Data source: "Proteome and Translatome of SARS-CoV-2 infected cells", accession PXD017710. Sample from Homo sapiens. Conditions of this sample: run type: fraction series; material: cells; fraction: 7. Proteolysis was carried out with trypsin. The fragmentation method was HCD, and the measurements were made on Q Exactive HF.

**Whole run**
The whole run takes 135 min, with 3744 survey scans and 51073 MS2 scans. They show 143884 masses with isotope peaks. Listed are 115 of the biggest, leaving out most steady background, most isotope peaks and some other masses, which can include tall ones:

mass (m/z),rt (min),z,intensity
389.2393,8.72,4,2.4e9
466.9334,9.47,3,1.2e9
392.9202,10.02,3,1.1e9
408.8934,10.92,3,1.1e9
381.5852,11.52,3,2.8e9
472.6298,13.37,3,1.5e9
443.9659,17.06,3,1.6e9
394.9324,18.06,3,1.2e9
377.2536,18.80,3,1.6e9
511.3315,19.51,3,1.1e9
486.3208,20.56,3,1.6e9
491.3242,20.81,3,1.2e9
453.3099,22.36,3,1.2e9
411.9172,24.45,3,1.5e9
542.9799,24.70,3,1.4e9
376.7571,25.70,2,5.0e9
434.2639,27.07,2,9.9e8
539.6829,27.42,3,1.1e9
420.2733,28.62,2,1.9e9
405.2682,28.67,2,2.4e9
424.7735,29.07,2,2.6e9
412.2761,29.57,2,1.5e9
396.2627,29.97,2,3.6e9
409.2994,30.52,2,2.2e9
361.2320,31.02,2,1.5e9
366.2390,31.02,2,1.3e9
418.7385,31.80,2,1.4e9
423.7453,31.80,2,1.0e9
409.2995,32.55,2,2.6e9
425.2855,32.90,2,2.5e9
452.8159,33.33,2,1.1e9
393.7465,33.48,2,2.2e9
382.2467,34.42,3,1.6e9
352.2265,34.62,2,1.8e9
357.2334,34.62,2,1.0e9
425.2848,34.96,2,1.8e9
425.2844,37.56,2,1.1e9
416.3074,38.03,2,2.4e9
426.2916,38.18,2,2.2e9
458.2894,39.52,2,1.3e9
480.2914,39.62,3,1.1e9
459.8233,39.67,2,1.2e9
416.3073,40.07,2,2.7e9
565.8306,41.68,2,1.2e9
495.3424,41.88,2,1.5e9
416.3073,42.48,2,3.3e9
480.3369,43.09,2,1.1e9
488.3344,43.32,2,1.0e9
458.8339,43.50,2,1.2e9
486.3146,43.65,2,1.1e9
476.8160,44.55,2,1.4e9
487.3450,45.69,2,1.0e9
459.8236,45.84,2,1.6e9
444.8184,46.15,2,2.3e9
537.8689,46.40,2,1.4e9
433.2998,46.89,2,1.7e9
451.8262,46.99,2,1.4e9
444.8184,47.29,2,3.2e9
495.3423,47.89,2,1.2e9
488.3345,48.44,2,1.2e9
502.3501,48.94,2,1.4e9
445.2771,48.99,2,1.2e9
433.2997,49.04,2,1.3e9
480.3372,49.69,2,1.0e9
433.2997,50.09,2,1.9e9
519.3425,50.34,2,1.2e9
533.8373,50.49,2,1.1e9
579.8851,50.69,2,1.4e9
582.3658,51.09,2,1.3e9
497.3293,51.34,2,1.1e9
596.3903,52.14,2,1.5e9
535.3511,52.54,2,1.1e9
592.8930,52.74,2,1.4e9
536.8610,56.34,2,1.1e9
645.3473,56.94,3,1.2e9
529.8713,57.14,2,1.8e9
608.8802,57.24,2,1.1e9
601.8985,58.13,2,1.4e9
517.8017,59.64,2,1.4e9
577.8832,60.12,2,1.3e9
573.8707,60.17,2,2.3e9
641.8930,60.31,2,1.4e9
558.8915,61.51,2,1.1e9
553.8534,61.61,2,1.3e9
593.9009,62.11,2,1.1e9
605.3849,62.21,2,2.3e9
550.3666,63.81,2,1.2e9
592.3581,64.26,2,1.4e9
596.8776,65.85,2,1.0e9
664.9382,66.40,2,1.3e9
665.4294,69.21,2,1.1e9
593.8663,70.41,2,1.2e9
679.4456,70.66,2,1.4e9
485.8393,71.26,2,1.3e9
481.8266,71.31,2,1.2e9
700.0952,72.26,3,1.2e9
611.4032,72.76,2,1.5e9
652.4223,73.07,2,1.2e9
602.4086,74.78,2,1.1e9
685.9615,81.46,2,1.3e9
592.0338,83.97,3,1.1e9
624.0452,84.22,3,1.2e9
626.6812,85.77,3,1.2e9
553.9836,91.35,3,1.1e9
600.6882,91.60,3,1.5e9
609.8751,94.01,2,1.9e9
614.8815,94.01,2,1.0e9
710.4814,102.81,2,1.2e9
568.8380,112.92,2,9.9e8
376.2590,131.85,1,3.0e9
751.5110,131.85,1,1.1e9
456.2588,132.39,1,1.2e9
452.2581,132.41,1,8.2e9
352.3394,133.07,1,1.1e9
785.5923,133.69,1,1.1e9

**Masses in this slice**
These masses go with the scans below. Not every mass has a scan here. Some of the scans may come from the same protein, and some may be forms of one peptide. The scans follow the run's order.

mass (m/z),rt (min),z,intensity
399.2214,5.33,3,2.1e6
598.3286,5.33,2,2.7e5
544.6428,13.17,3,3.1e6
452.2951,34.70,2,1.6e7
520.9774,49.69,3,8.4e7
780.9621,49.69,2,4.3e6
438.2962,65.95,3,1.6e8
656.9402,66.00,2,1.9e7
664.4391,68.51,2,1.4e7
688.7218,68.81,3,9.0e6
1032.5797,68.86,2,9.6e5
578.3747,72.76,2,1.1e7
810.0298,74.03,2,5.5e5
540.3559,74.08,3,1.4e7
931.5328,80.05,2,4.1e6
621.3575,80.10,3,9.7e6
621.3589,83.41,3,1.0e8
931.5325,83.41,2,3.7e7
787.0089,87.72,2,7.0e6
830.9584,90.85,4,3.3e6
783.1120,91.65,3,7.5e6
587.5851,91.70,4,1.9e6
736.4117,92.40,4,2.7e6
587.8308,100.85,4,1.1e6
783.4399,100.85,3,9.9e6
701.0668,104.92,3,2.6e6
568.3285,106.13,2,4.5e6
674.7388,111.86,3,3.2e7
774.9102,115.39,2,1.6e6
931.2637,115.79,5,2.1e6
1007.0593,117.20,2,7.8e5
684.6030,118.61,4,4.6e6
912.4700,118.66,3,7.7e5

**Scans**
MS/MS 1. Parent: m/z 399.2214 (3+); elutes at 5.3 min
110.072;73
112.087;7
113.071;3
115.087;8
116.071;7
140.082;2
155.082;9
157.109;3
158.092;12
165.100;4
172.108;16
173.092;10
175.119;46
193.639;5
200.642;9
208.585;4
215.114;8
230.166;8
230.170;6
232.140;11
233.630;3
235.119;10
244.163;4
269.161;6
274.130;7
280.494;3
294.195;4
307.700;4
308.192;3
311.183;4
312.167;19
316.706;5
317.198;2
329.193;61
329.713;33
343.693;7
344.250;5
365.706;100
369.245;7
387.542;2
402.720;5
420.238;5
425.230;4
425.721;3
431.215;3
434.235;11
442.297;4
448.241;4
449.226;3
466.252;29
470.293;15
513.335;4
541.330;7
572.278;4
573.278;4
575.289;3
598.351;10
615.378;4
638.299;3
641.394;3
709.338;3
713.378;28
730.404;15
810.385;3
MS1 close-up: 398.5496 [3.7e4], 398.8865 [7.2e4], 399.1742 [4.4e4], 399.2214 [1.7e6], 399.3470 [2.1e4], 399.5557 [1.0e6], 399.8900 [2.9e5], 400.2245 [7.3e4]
Rank 1: (+229.16)-RTAGDHPGR
Certainty: 0.99
Protein: Glutamine--fructose-6-phosphate aminotransferase [isomerizing] 1 (GFPT1, Q06210)
Peaks accounted for: {"immonium H": 110.072, "immonium R-NH3": 112.087, "int PG": 155.082, "y1-H2O": 157.109, "y1-NH3": 158.092, "y3^2": 165.100, "int TA": 173.092, "y1": 175.119, "b1^2": 193.639, "y2-NH3": 215.114, "intact tag": 230.170, "y2": 232.140, "y4^2": 233.630, "int HP": 235.119, "b2^2": 244.163, "b4^2": 308.192, "y3-H2O": 311.183, "y3-NH3": 312.167, "y3": 329.193, "b5^2": 365.706, "b6-H2O^2": 425.230, "b6-NH3^2": 425.721, "b6^2": 434.235, "y4-H2O": 448.241, "y4-NH3": 449.226, "y4": 466.252, "b2-NH3": 470.293, "b3-NH3": 541.330, "b4-NH3": 598.351, "b4": 615.378, "y6": 638.299, "y7": 709.338, "b5-NH3": 713.378, "b5": 730.404, "y8": 810.385}

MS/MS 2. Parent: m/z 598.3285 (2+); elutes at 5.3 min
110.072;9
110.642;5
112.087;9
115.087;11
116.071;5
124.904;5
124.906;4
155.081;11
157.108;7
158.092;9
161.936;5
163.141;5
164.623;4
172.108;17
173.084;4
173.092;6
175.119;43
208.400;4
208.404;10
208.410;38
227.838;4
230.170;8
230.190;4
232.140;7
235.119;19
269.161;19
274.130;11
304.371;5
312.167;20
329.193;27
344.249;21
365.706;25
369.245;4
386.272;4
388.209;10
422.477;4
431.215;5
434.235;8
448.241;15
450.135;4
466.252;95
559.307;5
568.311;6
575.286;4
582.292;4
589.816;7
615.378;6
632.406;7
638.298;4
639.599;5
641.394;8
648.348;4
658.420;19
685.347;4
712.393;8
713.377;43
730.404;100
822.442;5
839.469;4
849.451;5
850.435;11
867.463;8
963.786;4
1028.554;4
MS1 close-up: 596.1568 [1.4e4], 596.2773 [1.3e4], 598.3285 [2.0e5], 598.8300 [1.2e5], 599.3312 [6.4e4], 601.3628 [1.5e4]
Same neutral mass as scan 1, in a different charge state and at about the same time. The peaks in common include scan 1's b5, b5^2, b6^2, y1, y2, y3, y4 and y6.
Rank 1: (+229.16)-RTAGDHPGR
Certainty: 0.99
Protein: Glutamine--fructose-6-phosphate aminotransferase [isomerizing] 1 (GFPT1, Q06210)
Peaks accounted for: {"immonium H": 110.072, "immonium R-NH3": 112.087, "int PG": 155.081, "y1-H2O": 157.108, "y1-NH3": 158.092, "int TA": 173.092, "y1": 175.119, "intact tag": 230.170, "y2": 232.140, "int HP": 235.119, "y3-NH3": 312.167, "y3": 329.193, "b5^2": 365.706, "b1": 386.272, "b6^2": 434.235, "y4-H2O": 448.241, "y4": 466.252, "p-NH3^2": 589.816, "b4": 615.378, "y6": 638.298, "b5-H2O": 712.393, "b5-NH3": 713.377, "b5": 730.404, "a6": 839.469, "b6-H2O": 849.451, "b6-NH3": 850.435, "b6": 867.463}

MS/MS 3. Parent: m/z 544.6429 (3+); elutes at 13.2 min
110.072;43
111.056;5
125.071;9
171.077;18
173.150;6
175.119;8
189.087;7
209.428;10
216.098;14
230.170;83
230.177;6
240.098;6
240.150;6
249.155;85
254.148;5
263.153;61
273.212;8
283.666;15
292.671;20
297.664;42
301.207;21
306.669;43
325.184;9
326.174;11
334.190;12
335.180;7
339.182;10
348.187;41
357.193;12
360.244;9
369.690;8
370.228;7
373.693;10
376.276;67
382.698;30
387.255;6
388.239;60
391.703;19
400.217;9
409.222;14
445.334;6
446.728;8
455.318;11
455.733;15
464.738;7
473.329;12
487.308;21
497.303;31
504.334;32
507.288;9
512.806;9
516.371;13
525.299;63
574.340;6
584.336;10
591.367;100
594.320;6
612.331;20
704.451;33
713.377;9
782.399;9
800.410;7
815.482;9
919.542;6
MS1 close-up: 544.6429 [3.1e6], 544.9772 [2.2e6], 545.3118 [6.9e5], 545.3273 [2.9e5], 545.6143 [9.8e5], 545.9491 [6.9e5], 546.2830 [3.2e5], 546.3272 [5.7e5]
Rank 1: (+229.16)-ASHSTSQLSQK(+229.16)
Certainty: 0.99
Protein: WD repeat-containing protein 37 (WDR37, Q9Y2I8)
Peaks accounted for: {"immonium H": 110.072, "int ST-H2O": 171.077, "int ST": 189.087, "int SQ": 216.098, "intact tag": 230.170, "b3-H2O^2": 254.148, "b3^2": 263.153, "a1": 273.212, "b4-H2O^2": 297.664, "b1": 301.207, "b4^2": 306.669, "b5-H2O^2": 348.187, "b5^2": 357.193, "a2": 360.244, "b2-H2O": 370.228, "y1": 376.276, "b2": 388.239, "b6-H2O^2": 391.703, "b7-H2O^2": 455.733, "b7^2": 464.738, "y2-NH3": 487.308, "a3": 497.303, "y2": 504.334, "b3-H2O": 507.288, "b3": 525.299, "y3-NH3": 574.340, "a4": 584.336, "y3": 591.367, "b4-H2O": 594.320, "b4": 612.331, "y4": 704.451, "b5": 713.377, "b6-H2O": 782.399, "b6": 800.410, "y5-NH3": 815.482, "y6": 919.542}

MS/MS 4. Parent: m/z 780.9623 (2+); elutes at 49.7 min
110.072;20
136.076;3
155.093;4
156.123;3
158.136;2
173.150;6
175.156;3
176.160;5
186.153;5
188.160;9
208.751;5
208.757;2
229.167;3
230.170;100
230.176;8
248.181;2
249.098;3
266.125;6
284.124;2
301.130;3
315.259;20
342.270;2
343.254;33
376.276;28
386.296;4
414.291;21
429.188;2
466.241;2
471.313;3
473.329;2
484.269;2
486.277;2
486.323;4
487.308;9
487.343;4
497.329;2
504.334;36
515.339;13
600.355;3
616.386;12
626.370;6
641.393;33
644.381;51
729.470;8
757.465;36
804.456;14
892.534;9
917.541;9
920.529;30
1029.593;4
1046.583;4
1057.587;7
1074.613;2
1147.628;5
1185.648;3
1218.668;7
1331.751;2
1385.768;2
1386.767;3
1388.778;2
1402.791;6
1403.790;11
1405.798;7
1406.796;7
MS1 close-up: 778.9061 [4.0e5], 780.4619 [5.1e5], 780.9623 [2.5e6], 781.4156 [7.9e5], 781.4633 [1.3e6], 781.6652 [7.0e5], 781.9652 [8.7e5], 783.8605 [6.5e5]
Rank 1: (+229.16)-LATELYHQK(+229.16)
Certainty: 0.99
Protein: Glutamine--fructose-6-phosphate aminotransferase [isomerizing] 1 (GFPT1, Q06210)
Peaks accounted for: {"immonium H": 110.072, "immonium Y": 136.076, "intact tag": 230.170, "int HQ": 266.125, "int YH": 301.130, "a1": 315.259, "b1": 343.254, "y1": 376.276, "a2": 386.296, "b2": 414.291, "int YHQ": 429.188, "y2-H2O": 486.323, "y2-NH3": 487.308, "a3": 487.343, "b3-H2O": 497.329, "y2": 504.334, "b3": 515.339, "a4": 616.386, "b4-H2O": 626.370, "y3": 641.393, "b4": 644.381, "a5": 729.470, "b5": 757.465, "y4": 804.456, "a6": 892.534, "y5": 917.541, "b6": 920.529, "a7": 1029.593, "y6": 1046.583, "b7": 1057.587, "y7": 1147.628, "b8": 1185.648, "y8": 1218.668}

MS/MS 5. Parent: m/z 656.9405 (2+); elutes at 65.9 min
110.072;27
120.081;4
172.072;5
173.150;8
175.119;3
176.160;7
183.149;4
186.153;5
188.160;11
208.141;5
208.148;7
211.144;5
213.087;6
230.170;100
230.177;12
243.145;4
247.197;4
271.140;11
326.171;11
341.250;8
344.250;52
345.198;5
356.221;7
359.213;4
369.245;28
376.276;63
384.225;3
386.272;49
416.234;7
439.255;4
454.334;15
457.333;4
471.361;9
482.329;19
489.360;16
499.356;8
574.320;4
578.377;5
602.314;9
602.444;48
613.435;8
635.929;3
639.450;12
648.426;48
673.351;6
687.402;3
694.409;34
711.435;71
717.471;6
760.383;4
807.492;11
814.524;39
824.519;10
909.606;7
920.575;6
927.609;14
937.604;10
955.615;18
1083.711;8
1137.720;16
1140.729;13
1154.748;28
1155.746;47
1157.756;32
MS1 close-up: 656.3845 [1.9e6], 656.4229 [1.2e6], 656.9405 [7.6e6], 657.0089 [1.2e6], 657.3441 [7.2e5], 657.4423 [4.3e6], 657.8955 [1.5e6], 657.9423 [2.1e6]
Rank 1: (+229.16)-RLPDLIK(+229.16)
Certainty: 0.99
Protein: Glutamine--fructose-6-phosphate aminotransferase [isomerizing] 1 (GFPT1, Q06210)
Peaks accounted for: {"int LP-CO": 183.149, "int LP": 211.144, "int PD": 213.087, "intact tag": 230.170, "int LPD": 326.171, "b4^2": 356.221, "y1": 376.276, "b1": 386.272, "int LPDL": 439.255, "a2": 471.361, "b2-NH3": 482.329, "y2": 489.360, "b2": 499.356, "y3": 602.444, "p-NH3^2": 648.426, "b4-NH3": 694.409, "b4": 711.435, "y4": 717.471, "b5-NH3": 807.492, "y5": 814.524, "b5": 824.519, "y6-H2O": 909.606, "b6-NH3": 920.575, "y6": 927.609, "b6": 937.604}

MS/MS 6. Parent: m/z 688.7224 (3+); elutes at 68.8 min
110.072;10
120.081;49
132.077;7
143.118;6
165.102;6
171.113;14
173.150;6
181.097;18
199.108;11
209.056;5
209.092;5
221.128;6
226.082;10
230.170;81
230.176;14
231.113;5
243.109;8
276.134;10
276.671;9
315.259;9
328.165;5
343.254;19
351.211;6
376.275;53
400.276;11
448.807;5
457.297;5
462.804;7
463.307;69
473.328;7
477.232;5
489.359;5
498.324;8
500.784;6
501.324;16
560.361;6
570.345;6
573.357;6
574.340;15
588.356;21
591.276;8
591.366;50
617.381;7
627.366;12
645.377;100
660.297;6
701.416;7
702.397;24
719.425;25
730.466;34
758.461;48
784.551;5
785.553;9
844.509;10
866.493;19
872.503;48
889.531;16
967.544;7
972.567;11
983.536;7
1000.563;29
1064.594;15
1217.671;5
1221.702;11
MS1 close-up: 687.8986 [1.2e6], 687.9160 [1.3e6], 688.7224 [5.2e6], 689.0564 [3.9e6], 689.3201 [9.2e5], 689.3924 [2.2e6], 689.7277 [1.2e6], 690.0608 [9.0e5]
Rank 1: (+229.16)-LGTSGLNQPTFQQSK(+229.16)
Certainty: 0.99
Protein: CCR4-NOT transcription complex subunit 1 (CNOT1, A5YKK6)
Peaks accounted for: {"immonium F": 120.081, "int GL-CO": 143.118, "int GL": 171.113, "int PT-H2O": 181.097, "int PT": 199.108, "intact tag": 230.170, "int NQ": 243.109, "int FQ": 276.134, "a1": 315.259, "b1": 343.254, "y4-H2O^2": 351.211, "y1": 376.275, "b2": 400.276, "y2": 463.307, "a3": 473.328, "b3": 501.324, "a4": 560.361, "b4-H2O": 570.345, "y3-H2O": 573.357, "y3-NH3": 574.340, "b4": 588.356, "y3": 591.366, "a5": 617.381, "b5-H2O": 627.366, "b5": 645.377, "y4-H2O": 701.416, "y4-NH3": 702.397, "y4": 719.425, "a6": 730.466, "b6": 758.461, "a7": 844.509, "y5": 866.493, "b7": 872.503, "y6": 967.544, "a8": 972.567, "b8-NH3": 983.536, "b8": 1000.563, "y7": 1064.594}

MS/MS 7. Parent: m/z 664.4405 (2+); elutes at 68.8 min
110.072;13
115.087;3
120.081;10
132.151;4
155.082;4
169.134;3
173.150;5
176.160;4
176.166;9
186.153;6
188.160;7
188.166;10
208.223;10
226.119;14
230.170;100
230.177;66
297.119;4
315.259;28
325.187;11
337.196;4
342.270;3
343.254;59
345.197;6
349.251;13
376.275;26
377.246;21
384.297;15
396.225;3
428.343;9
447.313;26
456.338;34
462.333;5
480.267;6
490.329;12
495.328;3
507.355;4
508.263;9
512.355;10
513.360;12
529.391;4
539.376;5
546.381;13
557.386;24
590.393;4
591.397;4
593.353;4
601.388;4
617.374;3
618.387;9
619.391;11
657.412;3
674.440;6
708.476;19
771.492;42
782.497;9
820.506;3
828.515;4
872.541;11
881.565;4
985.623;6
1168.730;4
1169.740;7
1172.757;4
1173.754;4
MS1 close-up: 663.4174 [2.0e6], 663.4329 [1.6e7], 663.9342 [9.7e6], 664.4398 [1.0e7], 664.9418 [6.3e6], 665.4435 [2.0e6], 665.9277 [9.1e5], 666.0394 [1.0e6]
Rank 1: (+229.16)-LITPQVAK(+229.16)
Certainty: 0.99
Protein: Protein PAT1 homolog 1 (PATL1, Q86TB9)
Peaks accounted for: {"intact tag": 230.170, "a1": 315.259, "int PQV": 325.187, "b1": 343.254, "y1": 376.275, "int PQVA": 396.225, "a2": 428.343, "y2": 447.313, "b2": 456.338, "a3": 529.391, "b3-H2O": 539.376, "y3": 546.381, "b3": 557.386, "y4-NH3": 657.412, "y4": 674.440, "y5": 771.492, "b5": 782.497, "y6": 872.541, "b6": 881.565, "y7": 985.623}

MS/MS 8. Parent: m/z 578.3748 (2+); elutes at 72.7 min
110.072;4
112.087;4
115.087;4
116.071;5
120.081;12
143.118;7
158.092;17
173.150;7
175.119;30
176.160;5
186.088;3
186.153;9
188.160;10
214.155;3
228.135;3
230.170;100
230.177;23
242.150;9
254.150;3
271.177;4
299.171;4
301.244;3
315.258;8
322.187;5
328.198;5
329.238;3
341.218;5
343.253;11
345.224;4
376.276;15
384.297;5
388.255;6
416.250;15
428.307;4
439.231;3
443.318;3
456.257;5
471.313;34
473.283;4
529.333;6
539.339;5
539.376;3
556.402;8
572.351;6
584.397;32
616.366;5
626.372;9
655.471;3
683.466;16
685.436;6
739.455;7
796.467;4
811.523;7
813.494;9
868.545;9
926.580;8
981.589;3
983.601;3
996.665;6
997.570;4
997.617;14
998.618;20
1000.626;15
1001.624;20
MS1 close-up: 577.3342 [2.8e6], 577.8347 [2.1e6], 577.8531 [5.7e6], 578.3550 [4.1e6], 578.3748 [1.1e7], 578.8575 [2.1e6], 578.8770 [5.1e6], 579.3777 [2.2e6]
Rank 1: (+229.16)-LQLVQGIR
Certainty: 0.99
Protein: Protein PAT1 homolog 1 (PATL1, Q86TB9)
Peaks accounted for: {"immonium R-NH3": 112.087, "y1-NH3": 158.092, "y1": 175.119, "intact tag": 230.170, "y2-NH3": 271.177, "int QGI": 299.171, "a1": 315.258, "y3-NH3": 328.198, "int QLV": 341.218, "b1": 343.253, "y3": 345.224, "a2": 443.318, "y4-NH3": 456.257, "b2": 471.313, "y4": 473.283, "a3": 556.402, "y5": 572.351, "b3": 584.397, "a4": 655.471, "b4": 683.466, "y6": 685.436, "y7-NH3": 796.467, "b5": 811.523, "y7": 813.494, "b6": 868.545}

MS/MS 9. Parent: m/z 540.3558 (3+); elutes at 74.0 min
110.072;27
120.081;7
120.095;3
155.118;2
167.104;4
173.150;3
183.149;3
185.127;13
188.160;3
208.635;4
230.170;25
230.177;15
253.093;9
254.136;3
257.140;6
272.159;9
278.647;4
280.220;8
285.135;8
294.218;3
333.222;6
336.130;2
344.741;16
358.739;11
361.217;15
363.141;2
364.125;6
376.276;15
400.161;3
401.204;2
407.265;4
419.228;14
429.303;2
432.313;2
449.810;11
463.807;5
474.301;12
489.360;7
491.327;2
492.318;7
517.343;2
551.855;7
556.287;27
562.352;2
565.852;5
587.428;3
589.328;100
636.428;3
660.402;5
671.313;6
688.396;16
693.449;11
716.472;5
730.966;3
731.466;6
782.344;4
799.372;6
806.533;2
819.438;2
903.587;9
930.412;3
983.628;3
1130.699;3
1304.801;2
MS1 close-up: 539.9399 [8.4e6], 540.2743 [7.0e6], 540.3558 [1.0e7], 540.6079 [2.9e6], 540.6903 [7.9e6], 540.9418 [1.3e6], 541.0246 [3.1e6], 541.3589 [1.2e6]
Rank 1: (+229.16)-K(+229.16)EIMLGLK(+229.16)
Certainty: 0.85
Protein: Glutamine--fructose-6-phosphate aminotransferase [isomerizing] 1 (GFPT1, Q06210)
Peaks accounted for: {"intact tag": 230.170, "b1^2": 294.218, "b2^2": 358.739, "y1": 376.276, "y2": 489.360, "b6^2": 565.852, "b1": 587.428, "b2": 716.472, "y6": 903.587, "b6": 1130.699}

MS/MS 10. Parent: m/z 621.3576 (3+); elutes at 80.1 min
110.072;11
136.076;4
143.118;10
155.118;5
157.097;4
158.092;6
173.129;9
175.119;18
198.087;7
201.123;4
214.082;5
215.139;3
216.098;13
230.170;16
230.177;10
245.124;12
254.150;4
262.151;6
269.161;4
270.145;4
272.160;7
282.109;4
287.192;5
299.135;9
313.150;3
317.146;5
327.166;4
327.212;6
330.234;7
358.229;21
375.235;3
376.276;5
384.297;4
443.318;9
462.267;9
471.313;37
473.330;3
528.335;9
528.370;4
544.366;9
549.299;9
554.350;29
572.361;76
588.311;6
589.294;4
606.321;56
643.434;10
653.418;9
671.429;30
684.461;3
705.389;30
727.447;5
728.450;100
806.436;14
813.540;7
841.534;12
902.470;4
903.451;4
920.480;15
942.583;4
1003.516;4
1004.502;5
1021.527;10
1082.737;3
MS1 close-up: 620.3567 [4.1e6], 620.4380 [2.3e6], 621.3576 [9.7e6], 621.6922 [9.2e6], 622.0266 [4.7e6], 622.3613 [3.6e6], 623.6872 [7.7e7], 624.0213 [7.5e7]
Rank 1: (+229.16)-GALTVGITNTVGSSISR
Certainty: 0.99
Protein: Glutamine--fructose-6-phosphate aminotransferase [isomerizing] 1 (GFPT1, Q06210)
Peaks accounted for: {"int VG": 157.097, "y1-NH3": 158.092, "int TV-CO": 173.129, "y1": 175.119, "int TN-H2O": 198.087, "int TV": 201.123, "int LT": 215.139, "int TN": 216.098, "intact tag": 230.170, "y2-NH3": 245.124, "int GIT-H2O": 254.150, "y2": 262.151, "int GIT": 272.160, "b1": 287.192, "int TNT-H2O": 299.135, "int TNT": 317.146, "a2": 330.234, "b2": 358.229, "y3": 375.235, "a3": 443.318, "y4": 462.267, "b3": 471.313, "a4": 544.366, "y5": 549.299, "b4-H2O": 554.350, "b4": 572.361, "y6-H2O": 588.311, "y6-NH3": 589.294, "y6": 606.321, "a5": 643.434, "b5-H2O": 653.418, "b5": 671.429, "y7": 705.389, "b6": 728.450, "y8": 806.436, "a7": 813.540, "b7": 841.534, "y9-H2O": 902.470, "y9-NH3": 903.451, "y9": 920.480, "b8": 942.583, "y10-H2O": 1003.516, "y10-NH3": 1004.502, "y10": 1021.527}

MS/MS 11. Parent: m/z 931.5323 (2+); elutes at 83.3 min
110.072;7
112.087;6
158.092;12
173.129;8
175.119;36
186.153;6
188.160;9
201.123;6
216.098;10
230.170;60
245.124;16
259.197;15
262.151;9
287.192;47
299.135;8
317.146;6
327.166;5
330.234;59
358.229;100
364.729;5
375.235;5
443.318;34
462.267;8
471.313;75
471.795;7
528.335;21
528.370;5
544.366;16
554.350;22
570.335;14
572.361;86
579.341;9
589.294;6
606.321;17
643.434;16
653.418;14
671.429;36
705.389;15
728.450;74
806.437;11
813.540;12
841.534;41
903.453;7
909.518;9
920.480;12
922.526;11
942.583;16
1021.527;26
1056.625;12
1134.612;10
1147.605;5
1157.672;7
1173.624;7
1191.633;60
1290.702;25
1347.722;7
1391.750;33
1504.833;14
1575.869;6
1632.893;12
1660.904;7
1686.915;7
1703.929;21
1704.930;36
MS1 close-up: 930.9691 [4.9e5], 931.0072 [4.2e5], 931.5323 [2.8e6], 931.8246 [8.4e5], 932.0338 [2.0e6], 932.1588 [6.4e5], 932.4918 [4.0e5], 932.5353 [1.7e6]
Same neutral mass as scan 10, in a different charge state, but 3 min later. Recurring here: scan 10's y2, y3, y4, y6, y7, y8, y9 and y10.
Rank 1: (+229.16)-GALTVGITNTVGSSISR
Certainty: 0.99
Protein: Glutamine--fructose-6-phosphate aminotransferase [isomerizing] 1 (GFPT1, Q06210)
Peaks accounted for: {"immonium R-NH3": 112.087, "y1-NH3": 158.092, "int TV-CO": 173.129, "y1": 175.119, "int TV": 201.123, "int TN": 216.098, "intact tag": 230.170, "y2-NH3": 245.124, "a1": 259.197, "y2": 262.151, "b1": 287.192, "int TNT-H2O": 299.135, "int TNT": 317.146, "a2": 330.234, "b2": 358.229, "y3": 375.235, "a3": 443.318, "y4": 462.267, "b3": 471.313, "a4": 544.366, "b4-H2O": 554.350, "b4": 572.361, "y6-NH3": 589.294, "y6": 606.321, "a5": 643.434, "b5-H2O": 653.418, "b5": 671.429, "y7": 705.389, "b6": 728.450, "y8": 806.437, "a7": 813.540, "b7": 841.534, "y9-NH3": 903.453, "y9": 920.480, "p-H2O^2": 922.526, "b8": 942.583, "y10": 1021.527, "b9": 1056.625, "y11": 1134.612, "b10": 1157.672, "y12-H2O": 1173.624, "y12": 1191.633, "y13": 1290.702, "y14": 1391.750, "y15": 1504.833, "y16": 1575.869}

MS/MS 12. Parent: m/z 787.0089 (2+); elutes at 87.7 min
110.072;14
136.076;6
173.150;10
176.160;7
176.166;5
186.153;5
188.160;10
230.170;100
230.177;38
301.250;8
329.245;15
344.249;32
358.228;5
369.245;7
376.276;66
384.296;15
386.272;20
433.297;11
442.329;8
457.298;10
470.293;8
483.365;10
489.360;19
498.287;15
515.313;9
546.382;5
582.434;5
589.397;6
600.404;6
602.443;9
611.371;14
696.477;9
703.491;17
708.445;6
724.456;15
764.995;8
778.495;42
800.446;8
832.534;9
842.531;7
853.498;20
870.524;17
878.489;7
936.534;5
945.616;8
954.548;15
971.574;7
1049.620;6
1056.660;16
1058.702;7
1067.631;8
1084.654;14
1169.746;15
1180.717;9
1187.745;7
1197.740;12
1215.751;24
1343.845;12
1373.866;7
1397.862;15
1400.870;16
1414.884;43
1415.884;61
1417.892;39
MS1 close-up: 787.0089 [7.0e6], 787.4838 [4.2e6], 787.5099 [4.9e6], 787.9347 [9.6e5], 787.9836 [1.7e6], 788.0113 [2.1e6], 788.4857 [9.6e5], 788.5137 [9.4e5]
Rank 1: (+229.16)-REILETLIK(+229.16)
Certainty: 0.99
Protein: Glutamine--fructose-6-phosphate aminotransferase [isomerizing] 1 (GFPT1, Q06210)
Peaks accounted for: {"intact tag": 230.170, "y1": 376.276, "b1": 386.272, "y2": 489.360, "b2-NH3": 498.287, "b2": 515.313, "a3": 600.404, "y3": 602.443, "b3-NH3": 611.371, "y4": 703.491, "b4-NH3": 724.456, "p-NH3^2": 778.495, "y5": 832.534, "a5": 842.531, "b5-NH3": 853.498, "b5": 870.524, "y6": 945.616, "b6-NH3": 954.548, "b6": 971.574, "a7": 1056.660, "y7": 1058.702, "b7-NH3": 1067.631, "b7": 1084.654, "a8": 1169.746, "b8-NH3": 1180.717, "y8": 1187.745, "b8": 1197.740}

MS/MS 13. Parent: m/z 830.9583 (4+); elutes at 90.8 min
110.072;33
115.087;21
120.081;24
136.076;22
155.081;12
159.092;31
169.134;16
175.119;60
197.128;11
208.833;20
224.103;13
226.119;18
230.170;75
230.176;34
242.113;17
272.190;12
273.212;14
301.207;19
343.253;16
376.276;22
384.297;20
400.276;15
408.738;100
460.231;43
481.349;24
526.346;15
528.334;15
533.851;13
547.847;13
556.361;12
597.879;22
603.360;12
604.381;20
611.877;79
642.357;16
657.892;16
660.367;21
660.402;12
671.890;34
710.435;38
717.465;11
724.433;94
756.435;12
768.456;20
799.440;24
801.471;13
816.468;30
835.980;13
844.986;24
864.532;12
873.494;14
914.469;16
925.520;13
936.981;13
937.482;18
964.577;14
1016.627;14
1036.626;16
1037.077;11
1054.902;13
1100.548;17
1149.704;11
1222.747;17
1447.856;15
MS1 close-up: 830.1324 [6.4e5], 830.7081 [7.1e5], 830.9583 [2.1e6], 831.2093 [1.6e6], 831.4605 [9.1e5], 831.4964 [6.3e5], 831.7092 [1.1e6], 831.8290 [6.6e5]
Rank 1: (+229.16)-AVQTRPVLQPQPGSLNSSIWDGSEVLRR with an M+1 precursor
Certainty: 0.90
Protein: Protein PAT1 homolog 1 (PATL1, Q86TB9)
Peaks accounted for: {"int PG": 155.081, "immonium W": 159.092, "int PV-CO": 169.134, "y1": 175.119, "int PV": 197.128, "int PGS-H2O": 224.103, "int QP": 226.119, "intact tag": 230.170, "int PGS": 242.113, "y4^2": 272.190, "a1": 273.212, "b1": 301.207, "b2": 400.276, "y7^2": 408.738, "y4-NH3": 526.346, "b3": 528.334, "b8^2": 547.847, "b9-NH3^2": 603.360, "b9^2": 611.877, "b10^2": 660.402, "b11^2": 724.433, "b5-NH3": 768.456, "y7-NH3": 799.440, "b13^2": 801.471, "y7": 816.468, "b14-H2O^2": 835.980, "b14^2": 844.986, "b6-H2O": 864.532, "y8-NH3": 914.469, "y17^2": 936.981, "y17^2 isotope": 937.482, "b7-NH3": 964.577, "b18-NH3^2": 1037.077, "y9-NH3": 1100.548, "b9": 1222.747, "b11": 1447.856}

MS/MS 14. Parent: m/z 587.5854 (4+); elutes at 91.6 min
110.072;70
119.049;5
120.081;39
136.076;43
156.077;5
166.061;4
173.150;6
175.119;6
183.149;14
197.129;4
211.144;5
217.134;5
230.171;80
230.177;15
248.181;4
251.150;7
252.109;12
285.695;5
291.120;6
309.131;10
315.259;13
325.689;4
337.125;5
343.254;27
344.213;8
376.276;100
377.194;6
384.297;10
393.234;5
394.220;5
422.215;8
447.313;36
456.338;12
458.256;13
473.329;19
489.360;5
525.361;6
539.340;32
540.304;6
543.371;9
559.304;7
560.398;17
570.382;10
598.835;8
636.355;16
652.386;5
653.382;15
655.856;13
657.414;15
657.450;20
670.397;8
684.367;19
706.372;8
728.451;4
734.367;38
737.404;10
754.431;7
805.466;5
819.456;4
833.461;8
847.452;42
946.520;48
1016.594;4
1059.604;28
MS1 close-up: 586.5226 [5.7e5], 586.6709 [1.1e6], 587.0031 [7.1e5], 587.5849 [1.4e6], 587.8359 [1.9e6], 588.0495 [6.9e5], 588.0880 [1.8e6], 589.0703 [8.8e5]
Rank 1: (+229.16)-NNEFIVIHNGIITNYK(+229.16)
Certainty: 0.99
Protein: Glutamine--fructose-6-phosphate aminotransferase [isomerizing] 1 (GFPT1, Q06210)
Peaks accounted for: {"immonium H": 110.072, "immonium F": 120.081, "immonium Y": 136.076, "intact tag": 230.171, "int IH": 251.150, "int HN": 252.109, "int HNG": 309.131, "b1": 344.213, "y1": 376.276, "int IHNG": 422.215, "b2": 458.256, "y2": 539.340, "a3": 559.304, "b8^2": 598.835, "y3-NH3": 636.355, "y3": 653.382, "b9^2": 655.856, "b10^2": 684.367, "a4": 706.372, "b4": 734.367, "y4-NH3": 737.404, "y4": 754.431, "a5": 819.456, "b5": 847.452, "b6": 946.520, "b7": 1059.604}

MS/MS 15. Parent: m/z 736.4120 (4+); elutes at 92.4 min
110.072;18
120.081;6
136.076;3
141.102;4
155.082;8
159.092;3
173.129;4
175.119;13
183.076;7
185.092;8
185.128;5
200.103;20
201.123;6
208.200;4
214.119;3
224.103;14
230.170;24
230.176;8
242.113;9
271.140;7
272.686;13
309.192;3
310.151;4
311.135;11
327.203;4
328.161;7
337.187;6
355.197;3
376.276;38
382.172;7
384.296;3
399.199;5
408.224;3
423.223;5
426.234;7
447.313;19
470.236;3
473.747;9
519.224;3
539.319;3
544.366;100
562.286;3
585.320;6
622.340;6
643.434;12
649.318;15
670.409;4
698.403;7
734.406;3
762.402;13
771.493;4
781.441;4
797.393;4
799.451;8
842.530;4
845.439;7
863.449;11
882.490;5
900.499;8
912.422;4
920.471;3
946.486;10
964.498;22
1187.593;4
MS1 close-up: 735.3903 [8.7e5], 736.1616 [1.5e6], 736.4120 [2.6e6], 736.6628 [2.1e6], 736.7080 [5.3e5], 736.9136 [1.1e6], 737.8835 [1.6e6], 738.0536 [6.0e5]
Rank 1: (+229.16)-M(+15.99)QGSITTPGSIALAQAQAQAQVPAK(+229.16) with an M+1 precursor
Certainty: 0.90
Protein: CCR4-NOT transcription complex subunit 1 (CNOT1, A5YKK6)
Peaks accounted for: {"int PG": 155.082, "int SI-CO": 173.129, "int IA": 185.128, "int AQ": 200.103, "int SI": 201.123, "int PGS-H2O": 224.103, "intact tag": 230.170, "int PGS": 242.113, "int AQA": 271.140, "y3^2": 272.686, "int QAQ": 328.161, "int PGSI": 355.197, "y1": 376.276, "int AQAQ": 399.199, "int PGSIA": 426.234, "y2": 447.313, "int PGSIAL": 539.319, "y3": 544.366, "b3": 562.286, "b4-CH4SO": 585.320, "y4": 643.434, "b4": 649.318, "b5-CH4SO": 698.403, "a5": 734.406, "b5": 762.402, "y5": 771.493, "b6-CH4SO": 799.451, "y6": 842.530, "b6-H2O": 845.439, "b6": 863.449, "b7-CH4SO": 900.499, "b7-H2O": 946.486, "b7": 964.498, "b10-H2O": 1187.593}

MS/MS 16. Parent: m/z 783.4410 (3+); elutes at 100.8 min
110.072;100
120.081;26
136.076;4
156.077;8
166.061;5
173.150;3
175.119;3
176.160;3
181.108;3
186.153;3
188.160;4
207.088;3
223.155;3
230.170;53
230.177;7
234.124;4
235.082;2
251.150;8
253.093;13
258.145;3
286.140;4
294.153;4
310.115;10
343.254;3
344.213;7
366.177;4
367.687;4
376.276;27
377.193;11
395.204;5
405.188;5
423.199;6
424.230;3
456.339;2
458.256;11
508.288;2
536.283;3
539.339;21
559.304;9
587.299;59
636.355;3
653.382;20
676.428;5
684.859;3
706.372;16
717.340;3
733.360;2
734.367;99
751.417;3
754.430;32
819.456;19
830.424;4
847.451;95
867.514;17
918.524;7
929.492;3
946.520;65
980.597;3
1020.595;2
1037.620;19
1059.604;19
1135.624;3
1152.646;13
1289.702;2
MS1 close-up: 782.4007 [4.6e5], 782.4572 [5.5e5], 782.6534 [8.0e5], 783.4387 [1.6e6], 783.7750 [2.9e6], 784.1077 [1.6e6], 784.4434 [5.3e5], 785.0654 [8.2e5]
Against scan 14, the neutral mass is about 0.99 Da heavier. The peaks in common include scan 14's b4, b5, b6, b7, y1, y2, y3 and y4. Shifted by that mass, divided by the ion's charge: that scan's b10^2 to 684.859.
Rank 1: (+229.16)-NNEFIVIHN(+0.98)GIITNYK(+229.16)
Certainty: 0.99
Protein: Glutamine--fructose-6-phosphate aminotransferase [isomerizing] 1 (GFPT1, Q06210)
Peaks accounted for: {"immonium H": 110.072, "immonium F": 120.081, "immonium Y": 136.076, "int IH-CO": 223.155, "intact tag": 230.170, "int IH": 251.150, "int HN(+0.98)": 253.093, "int N(+0.98)GI": 286.140, "int HN(+0.98)G": 310.115, "b1": 344.213, "int IHN(+0.98)": 366.177, "y1": 376.276, "int IHN(+0.98)G": 423.199, "b2": 458.256, "y2": 539.339, "a3": 559.304, "b3": 587.299, "y3-NH3": 636.355, "y3": 653.382, "b10^2": 684.859, "a4": 706.372, "b4-NH3": 717.340, "b4": 734.367, "y4": 754.430, "a5": 819.456, "b5-NH3": 830.424, "b5": 847.451, "y5": 867.514, "a6": 918.524, "b6-NH3": 929.492, "b6": 946.520, "y6": 980.597, "y7-NH3": 1020.595, "y7": 1037.620, "b7": 1059.604, "y8-NH3": 1135.624, "y8": 1152.646, "y9": 1289.702}

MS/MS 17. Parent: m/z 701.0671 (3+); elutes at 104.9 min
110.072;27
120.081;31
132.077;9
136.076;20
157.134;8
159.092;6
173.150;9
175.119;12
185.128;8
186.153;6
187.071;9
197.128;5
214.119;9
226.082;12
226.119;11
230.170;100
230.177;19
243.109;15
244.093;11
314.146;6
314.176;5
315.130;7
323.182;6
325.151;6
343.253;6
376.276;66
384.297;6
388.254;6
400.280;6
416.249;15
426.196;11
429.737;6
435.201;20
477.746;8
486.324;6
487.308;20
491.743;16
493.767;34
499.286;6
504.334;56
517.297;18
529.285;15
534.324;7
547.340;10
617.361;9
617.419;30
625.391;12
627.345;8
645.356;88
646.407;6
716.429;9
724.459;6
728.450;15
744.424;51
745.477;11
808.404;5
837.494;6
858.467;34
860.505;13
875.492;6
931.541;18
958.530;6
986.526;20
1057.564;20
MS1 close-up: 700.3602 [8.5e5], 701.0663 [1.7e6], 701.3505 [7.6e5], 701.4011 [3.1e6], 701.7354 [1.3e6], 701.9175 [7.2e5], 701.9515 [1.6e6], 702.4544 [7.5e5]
Rank 1: (+229.16)-WTQVNQAIADQLQK(+229.16)
Certainty: 0.99
Protein: Nesprin-2 (SYNE2, Q8WXH0)
Peaks accounted for: {"int AI-CO": 157.134, "immonium W": 159.092, "int AI": 185.128, "int AD": 187.071, "int VN": 214.119, "intact tag": 230.170, "int NQ": 243.109, "int DQ": 244.093, "int NQA": 314.146, "int ADQ": 315.130, "y1": 376.276, "a1": 388.254, "b1": 416.249, "y2-H2O": 486.324, "y2-NH3": 487.308, "b2-H2O": 499.286, "y2": 504.334, "b2": 517.297, "a3": 617.361, "y3": 617.419, "b3-H2O": 627.345, "b3": 645.356, "a4": 716.429, "y4-NH3": 728.450, "b4": 744.424, "y4": 745.477, "b5": 858.467, "y5": 860.505, "y6": 931.541, "a6": 958.530, "b6": 986.526, "b7": 1057.564}

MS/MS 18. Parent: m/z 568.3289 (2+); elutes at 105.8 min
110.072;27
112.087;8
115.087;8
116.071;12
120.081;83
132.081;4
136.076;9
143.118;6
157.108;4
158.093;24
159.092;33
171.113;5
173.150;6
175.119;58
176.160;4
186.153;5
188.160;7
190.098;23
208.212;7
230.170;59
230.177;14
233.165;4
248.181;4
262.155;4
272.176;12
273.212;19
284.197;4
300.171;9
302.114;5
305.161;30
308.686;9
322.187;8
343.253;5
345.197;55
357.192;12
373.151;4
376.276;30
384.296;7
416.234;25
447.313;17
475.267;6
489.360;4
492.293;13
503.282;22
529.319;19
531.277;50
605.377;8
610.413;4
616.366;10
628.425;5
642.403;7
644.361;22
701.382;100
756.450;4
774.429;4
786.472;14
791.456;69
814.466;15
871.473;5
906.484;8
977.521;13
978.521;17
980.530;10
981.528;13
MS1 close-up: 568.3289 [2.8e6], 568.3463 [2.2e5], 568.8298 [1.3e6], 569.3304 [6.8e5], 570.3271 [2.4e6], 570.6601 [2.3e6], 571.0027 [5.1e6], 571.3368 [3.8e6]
Rank 1: (+229.16)-DWIGIFR
Certainty: 0.99
Protein: Calcium-binding and coiled-coil domain-containing protein 2 (CALCOCO2, Q13137)
Peaks accounted for: {"immonium R-NH3": 112.087, "immonium F": 120.081, "int IG-CO": 143.118, "y1-H2O": 157.108, "y1-NH3": 158.093, "immonium W": 159.092, "int IG": 171.113, "y1": 175.119, "intact tag": 230.170, "int WI-CO": 272.176, "int IGI": 284.197, "int WI": 300.171, "y2-NH3": 305.161, "y2": 322.187, "b1": 345.197, "int WIG": 357.192, "y4-NH3": 475.267, "y4": 492.293, "a2": 503.282, "b2": 531.277, "y5": 605.377, "a3": 616.366, "b3": 644.361, "b4": 701.382, "y6-NH3": 774.429, "a5": 786.472, "y6": 791.456, "b5": 814.466}

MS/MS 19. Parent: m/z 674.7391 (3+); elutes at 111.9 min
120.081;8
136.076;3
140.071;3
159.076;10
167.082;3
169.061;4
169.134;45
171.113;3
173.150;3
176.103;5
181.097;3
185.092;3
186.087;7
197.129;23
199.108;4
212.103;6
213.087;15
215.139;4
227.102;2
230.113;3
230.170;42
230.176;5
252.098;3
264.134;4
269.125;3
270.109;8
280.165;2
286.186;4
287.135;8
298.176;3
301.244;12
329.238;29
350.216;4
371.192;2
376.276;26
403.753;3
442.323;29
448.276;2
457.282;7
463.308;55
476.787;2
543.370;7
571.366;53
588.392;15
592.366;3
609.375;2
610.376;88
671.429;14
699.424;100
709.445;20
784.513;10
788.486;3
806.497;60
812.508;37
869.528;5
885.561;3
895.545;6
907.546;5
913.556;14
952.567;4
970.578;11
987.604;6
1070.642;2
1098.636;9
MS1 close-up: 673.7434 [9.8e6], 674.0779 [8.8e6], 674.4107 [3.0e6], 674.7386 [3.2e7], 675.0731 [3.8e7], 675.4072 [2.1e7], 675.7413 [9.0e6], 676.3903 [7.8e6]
Rank 1: (+229.16)-VIQ(+0.98)QLEGAFALVFK(+229.16)
Certainty: 0.40
Protein: Glutamine--fructose-6-phosphate aminotransferase [isomerizing] 1 (GFPT1, Q06210) (or a close relative), if the peptide is right
Peaks accounted for: {"immonium F": 120.081, "intact tag": 230.170, "a1": 301.244, "b1": 329.238, "int IQ(+0.98)Q": 371.192, "y1": 376.276, "b2": 442.323, "a3": 543.370, "b3": 571.366, "a4": 671.429, "b4": 699.424, "a5": 784.513, "b5": 812.508}

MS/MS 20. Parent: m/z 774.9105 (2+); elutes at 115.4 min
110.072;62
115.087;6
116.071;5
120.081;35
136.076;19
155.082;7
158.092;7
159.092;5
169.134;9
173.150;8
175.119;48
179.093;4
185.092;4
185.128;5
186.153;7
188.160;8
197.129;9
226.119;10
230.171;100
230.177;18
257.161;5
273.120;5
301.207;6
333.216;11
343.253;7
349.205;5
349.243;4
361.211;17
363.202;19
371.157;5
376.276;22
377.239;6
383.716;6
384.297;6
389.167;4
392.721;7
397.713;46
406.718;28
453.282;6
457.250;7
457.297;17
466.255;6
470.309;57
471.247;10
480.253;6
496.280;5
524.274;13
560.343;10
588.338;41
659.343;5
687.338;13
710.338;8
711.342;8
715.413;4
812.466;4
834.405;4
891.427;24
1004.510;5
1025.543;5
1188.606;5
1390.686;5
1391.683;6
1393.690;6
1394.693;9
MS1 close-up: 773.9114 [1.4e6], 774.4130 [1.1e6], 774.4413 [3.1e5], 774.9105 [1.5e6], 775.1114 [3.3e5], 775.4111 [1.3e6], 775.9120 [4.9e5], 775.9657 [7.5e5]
Rank 1: (+229.16)-MYYFGIAALDR
Certainty: 0.99
Protein: CCR4-NOT transcription complex subunit 1 (CNOT1, A5YKK6)
Peaks accounted for: {"immonium F": 120.081, "immonium Y": 136.076, "y1-NH3": 158.092, "y1": 175.119, "intact tag": 230.171, "y2-NH3": 273.120, "a1": 333.216, "y7-H2O^2": 349.205, "b1": 361.211, "a2": 496.280, "b2": 524.274, "a3": 659.343, "b3": 687.338, "y7": 715.413, "b4": 834.405, "b5": 891.427, "b6": 1004.510, "y9": 1025.543, "y10": 1188.606}

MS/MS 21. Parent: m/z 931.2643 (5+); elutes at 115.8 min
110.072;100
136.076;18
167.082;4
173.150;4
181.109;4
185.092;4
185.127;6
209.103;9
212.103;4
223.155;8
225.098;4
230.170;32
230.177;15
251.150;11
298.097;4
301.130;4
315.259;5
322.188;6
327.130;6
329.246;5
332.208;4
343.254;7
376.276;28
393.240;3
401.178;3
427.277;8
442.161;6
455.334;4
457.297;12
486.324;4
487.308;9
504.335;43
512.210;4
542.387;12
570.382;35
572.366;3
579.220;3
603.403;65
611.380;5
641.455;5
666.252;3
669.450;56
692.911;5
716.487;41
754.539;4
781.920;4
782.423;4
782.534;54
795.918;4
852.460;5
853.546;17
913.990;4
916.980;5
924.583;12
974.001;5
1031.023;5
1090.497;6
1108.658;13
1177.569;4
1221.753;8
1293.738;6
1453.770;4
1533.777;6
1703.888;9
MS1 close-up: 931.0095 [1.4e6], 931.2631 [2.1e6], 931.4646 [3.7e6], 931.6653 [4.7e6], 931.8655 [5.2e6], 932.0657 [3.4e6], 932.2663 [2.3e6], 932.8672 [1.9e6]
Rank 1: (+229.16)-LGGIVLPNDGQC(+57.02)HLENNMYTM(+15.99)SHYYDYPSIAHLVQK(+229.16)
Certainty: 0.55
Also possible: (+229.16)-LGGIVLPNDGQC(+57.02)HLENNM(+15.99)YTMSHYYDYPSIAHLVQK(+229.16) - 0.45
Same sequence; the site is what is uncertain.
Protein: Integrin beta-1 (ITGB1, P05556)
Peaks accounted for (best match): {"immonium H": 110.072, "immonium Y": 136.076, "int PS-H2O": 167.082, "int AH-CO": 181.109, "int PS": 185.092, "int IA": 185.127, "int AH": 209.103, "int PN": 212.103, "int HL-CO": 223.155, "int SH": 225.098, "intact tag": 230.170, "int HL": 251.150, "int C(+57.02)H": 298.097, "int HY": 301.130, "a1": 315.259, "int IAH": 322.188, "int PND": 327.130, "b1": 343.254, "y1": 376.276, "y5^2": 427.277, "int YYD": 442.161, "b3": 457.297, "y2-H2O": 486.324, "y2-NH3": 487.308, "y2": 504.335, "int PNDGQ": 512.210, "a4": 542.387, "b4": 570.382, "int HYYD": 579.220, "y3": 603.403, "y9^2": 611.380, "a5": 641.455, "b5": 669.450, "y10^2": 692.911, "y4": 716.487, "a6": 754.539, "b6": 782.534, "b13^2": 795.918, "b14^2": 852.460, "y5": 853.546, "b15^2": 916.980, "y6": 924.583, "b16^2": 974.001, "b17^2": 1031.023, "b9": 1108.658, "y9": 1221.753, "b11": 1293.738, "b12": 1453.770}

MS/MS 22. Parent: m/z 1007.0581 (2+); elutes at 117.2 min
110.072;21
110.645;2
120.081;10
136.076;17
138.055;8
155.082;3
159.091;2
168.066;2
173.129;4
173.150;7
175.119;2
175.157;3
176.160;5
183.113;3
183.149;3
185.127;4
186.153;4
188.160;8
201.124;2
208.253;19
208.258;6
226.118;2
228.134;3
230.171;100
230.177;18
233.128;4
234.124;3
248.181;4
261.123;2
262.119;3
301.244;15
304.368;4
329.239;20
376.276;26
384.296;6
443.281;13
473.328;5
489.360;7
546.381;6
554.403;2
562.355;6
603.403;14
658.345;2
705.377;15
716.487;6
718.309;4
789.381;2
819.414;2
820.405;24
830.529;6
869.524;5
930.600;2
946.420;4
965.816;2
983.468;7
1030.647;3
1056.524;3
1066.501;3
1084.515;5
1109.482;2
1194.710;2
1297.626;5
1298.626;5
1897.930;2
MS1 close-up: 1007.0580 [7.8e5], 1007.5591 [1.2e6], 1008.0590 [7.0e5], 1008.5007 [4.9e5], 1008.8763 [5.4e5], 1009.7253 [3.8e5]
Rank 1: (+229.16)-VNFDDYTVNLGGLK(+229.16)
Certainty: 0.99
Protein: Glutamine--fructose-6-phosphate aminotransferase [isomerizing] 1 (GFPT1, Q06210)
Peaks accounted for: {"immonium F": 120.081, "immonium Y": 136.076, "int TV-CO": 173.129, "int TV-H2O": 183.113, "int TV": 201.124, "int NL": 228.134, "intact tag": 230.171, "int NF-CO": 234.124, "int NF": 262.119, "a1": 301.244, "b1": 329.239, "y1": 376.276, "b2": 443.281, "y2": 489.360, "y3": 546.381, "a3": 562.355, "y4": 603.403, "b4": 705.377, "y5": 716.487, "b5": 820.405, "y6": 830.529, "b6": 983.468, "y8": 1030.647, "a7": 1056.524, "b7-H2O": 1066.501, "b7": 1084.515, "b9": 1297.626, "b9 isotope": 1298.626}

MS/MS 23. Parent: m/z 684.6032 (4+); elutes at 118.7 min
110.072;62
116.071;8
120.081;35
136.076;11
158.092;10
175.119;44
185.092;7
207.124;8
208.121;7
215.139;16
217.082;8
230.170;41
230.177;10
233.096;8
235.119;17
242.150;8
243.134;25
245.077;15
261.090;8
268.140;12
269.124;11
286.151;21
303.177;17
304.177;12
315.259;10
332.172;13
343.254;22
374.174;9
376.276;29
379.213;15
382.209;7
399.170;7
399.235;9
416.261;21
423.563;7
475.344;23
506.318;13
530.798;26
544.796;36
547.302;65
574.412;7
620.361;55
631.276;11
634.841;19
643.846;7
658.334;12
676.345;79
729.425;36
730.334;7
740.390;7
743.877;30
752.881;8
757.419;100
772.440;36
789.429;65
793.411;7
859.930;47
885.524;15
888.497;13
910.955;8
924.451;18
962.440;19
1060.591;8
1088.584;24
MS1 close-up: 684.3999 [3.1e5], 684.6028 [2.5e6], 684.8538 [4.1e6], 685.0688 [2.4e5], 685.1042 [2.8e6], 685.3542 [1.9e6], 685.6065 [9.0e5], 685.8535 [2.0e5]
Rank 1: (+229.16)-IYNHPPHPTMSVDEVLEMLQR
Certainty: 0.99
Protein: CCR4-NOT transcription complex subunit 1 (CNOT1, A5YKK6)
Peaks accounted for: {"immonium H": 110.072, "immonium Y": 136.076, "y1-NH3": 158.092, "y1": 175.119, "int HP-CO": 207.124, "int LE-CO": 215.139, "int DE-CO": 217.082, "intact tag": 230.170, "int TM": 233.096, "int HP": 235.119, "int LQ": 242.150, "int LE": 243.134, "int DE": 245.077, "int EM": 261.090, "y2-NH3": 286.151, "y2": 303.177, "a1": 315.259, "int HPP": 332.172, "b1": 343.254, "int LEM": 374.174, "b4^2": 379.213, "y3-NH3": 399.235, "y3": 416.261, "b2": 506.318, "b7^2": 544.796, "y4": 547.302, "b3": 620.361, "int PTMSVD": 631.276, "b9-H2O^2": 634.841, "b9^2": 643.846, "y5-H2O": 658.334, "y5": 676.345, "a4": 729.425, "b4-NH3": 740.390, "b11-H2O^2": 743.877, "b11^2": 752.881, "b4": 757.419, "y6": 789.429, "b12-H2O^2": 793.411, "b13^2": 859.930, "y7": 888.497, "b14^2": 924.451, "a7": 1060.591, "b7": 1088.584}

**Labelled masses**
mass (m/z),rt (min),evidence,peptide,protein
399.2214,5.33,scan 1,(+229.16)-RTAGDHPGR,GFPT1
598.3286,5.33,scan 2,(+229.16)-RTAGDHPGR,GFPT1
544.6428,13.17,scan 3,(+229.16)-ASHSTSQLSQK(+229.16),WDR37
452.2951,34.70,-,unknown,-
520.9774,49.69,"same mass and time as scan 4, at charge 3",(+229.16)-LATELYHQK(+229.16),GFPT1
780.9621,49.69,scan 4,(+229.16)-LATELYHQK(+229.16),GFPT1
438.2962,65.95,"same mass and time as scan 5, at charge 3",(+229.16)-RLPDLIK(+229.16),GFPT1
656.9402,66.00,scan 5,(+229.16)-RLPDLIK(+229.16),GFPT1
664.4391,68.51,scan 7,(+229.16)-LITPQVAK(+229.16),PATL1
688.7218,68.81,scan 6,(+229.16)-LGTSGLNQPTFQQSK(+229.16),CNOT1
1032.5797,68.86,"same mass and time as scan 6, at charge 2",(+229.16)-LGTSGLNQPTFQQSK(+229.16),CNOT1
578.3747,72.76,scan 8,(+229.16)-LQLVQGIR,PATL1
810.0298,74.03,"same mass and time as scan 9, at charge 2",(+229.16)-K(+229.16)EIMLGLK(+229.16),GFPT1
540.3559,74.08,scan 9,(+229.16)-K(+229.16)EIMLGLK(+229.16),GFPT1
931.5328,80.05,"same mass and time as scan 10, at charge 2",(+229.16)-GALTVGITNTVGSSISR,GFPT1
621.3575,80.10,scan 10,(+229.16)-GALTVGITNTVGSSISR,GFPT1
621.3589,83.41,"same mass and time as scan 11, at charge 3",(+229.16)-GALTVGITNTVGSSISR,GFPT1
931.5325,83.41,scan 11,(+229.16)-GALTVGITNTVGSSISR,GFPT1
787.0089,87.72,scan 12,(+229.16)-REILETLIK(+229.16),GFPT1
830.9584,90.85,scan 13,(+229.16)-AVQTRPVLQPQPGSLNSSIWDGSEVLRR with an M+1 precursor,PATL1
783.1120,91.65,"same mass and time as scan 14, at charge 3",(+229.16)-NNEFIVIHNGIITNYK(+229.16),GFPT1
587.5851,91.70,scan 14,(+229.16)-NNEFIVIHNGIITNYK(+229.16),GFPT1
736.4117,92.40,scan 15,(+229.16)-M(+15.99)QGSITTPGSIALAQAQAQAQVPAK(+229.16) with an M+1 precursor,CNOT1
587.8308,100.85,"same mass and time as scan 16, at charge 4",(+229.16)-NNEFIVIHN(+0.98)GIITNYK(+229.16),GFPT1
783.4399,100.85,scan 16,(+229.16)-NNEFIVIHN(+0.98)GIITNYK(+229.16),GFPT1
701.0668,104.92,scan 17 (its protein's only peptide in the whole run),(+229.16)-WTQVNQAIADQLQK(+229.16),SYNE2 (rests on one peptide)
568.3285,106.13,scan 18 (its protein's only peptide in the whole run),(+229.16)-DWIGIFR,CALCOCO2 (rests on one peptide)
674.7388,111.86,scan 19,(+229.16)-VIQ(+0.98)QLEGAFALVFK(+229.16) (only a guess),"GFPT1 (or a close relative), if the peptide is right"
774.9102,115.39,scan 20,(+229.16)-MYYFGIAALDR,CNOT1
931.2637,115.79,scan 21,(+229.16)-LGGIVLPNDGQC(+57.02)HLENNMYTM(+15.99)SHYYDYPSIAHLVQK(+229.16) (site uncertain),ITGB1
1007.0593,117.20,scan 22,(+229.16)-VNFDDYTVNLGGLK(+229.16),GFPT1
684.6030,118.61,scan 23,(+229.16)-IYNHPPHPTMSVDEVLEMLQR,CNOT1
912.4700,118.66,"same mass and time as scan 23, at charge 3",(+229.16)-IYNHPPHPTMSVDEVLEMLQR,CNOT1

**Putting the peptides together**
- Scans 1, 2, 4, 5, 9, 10, 11, 12, 14, 16 and 22: 8 peptides of Glutamine--fructose-6-phosphate aminotransferase [isomerizing] 1 (GFPT1, Q06210). These scans cover residues 17-25, 115-130, 314-322, 362-375, 458-474, 522-536 and 548-556 of its 699 residues. Scan 19 may belong here too.
- Scans 6, 15, 20 and 23: 4 peptides of CCR4-NOT transcription complex subunit 1 (CNOT1, A5YKK6). These scans cover residues 809-823, 855-875, 950-960 and 1005-1029 of its 2376 residues.
- Scans 7, 8 and 13: 3 peptides of Protein PAT1 homolog 1 (PATL1, Q86TB9). These scans cover residues 107-134, 461-468 and 763-770 of its 770 residues.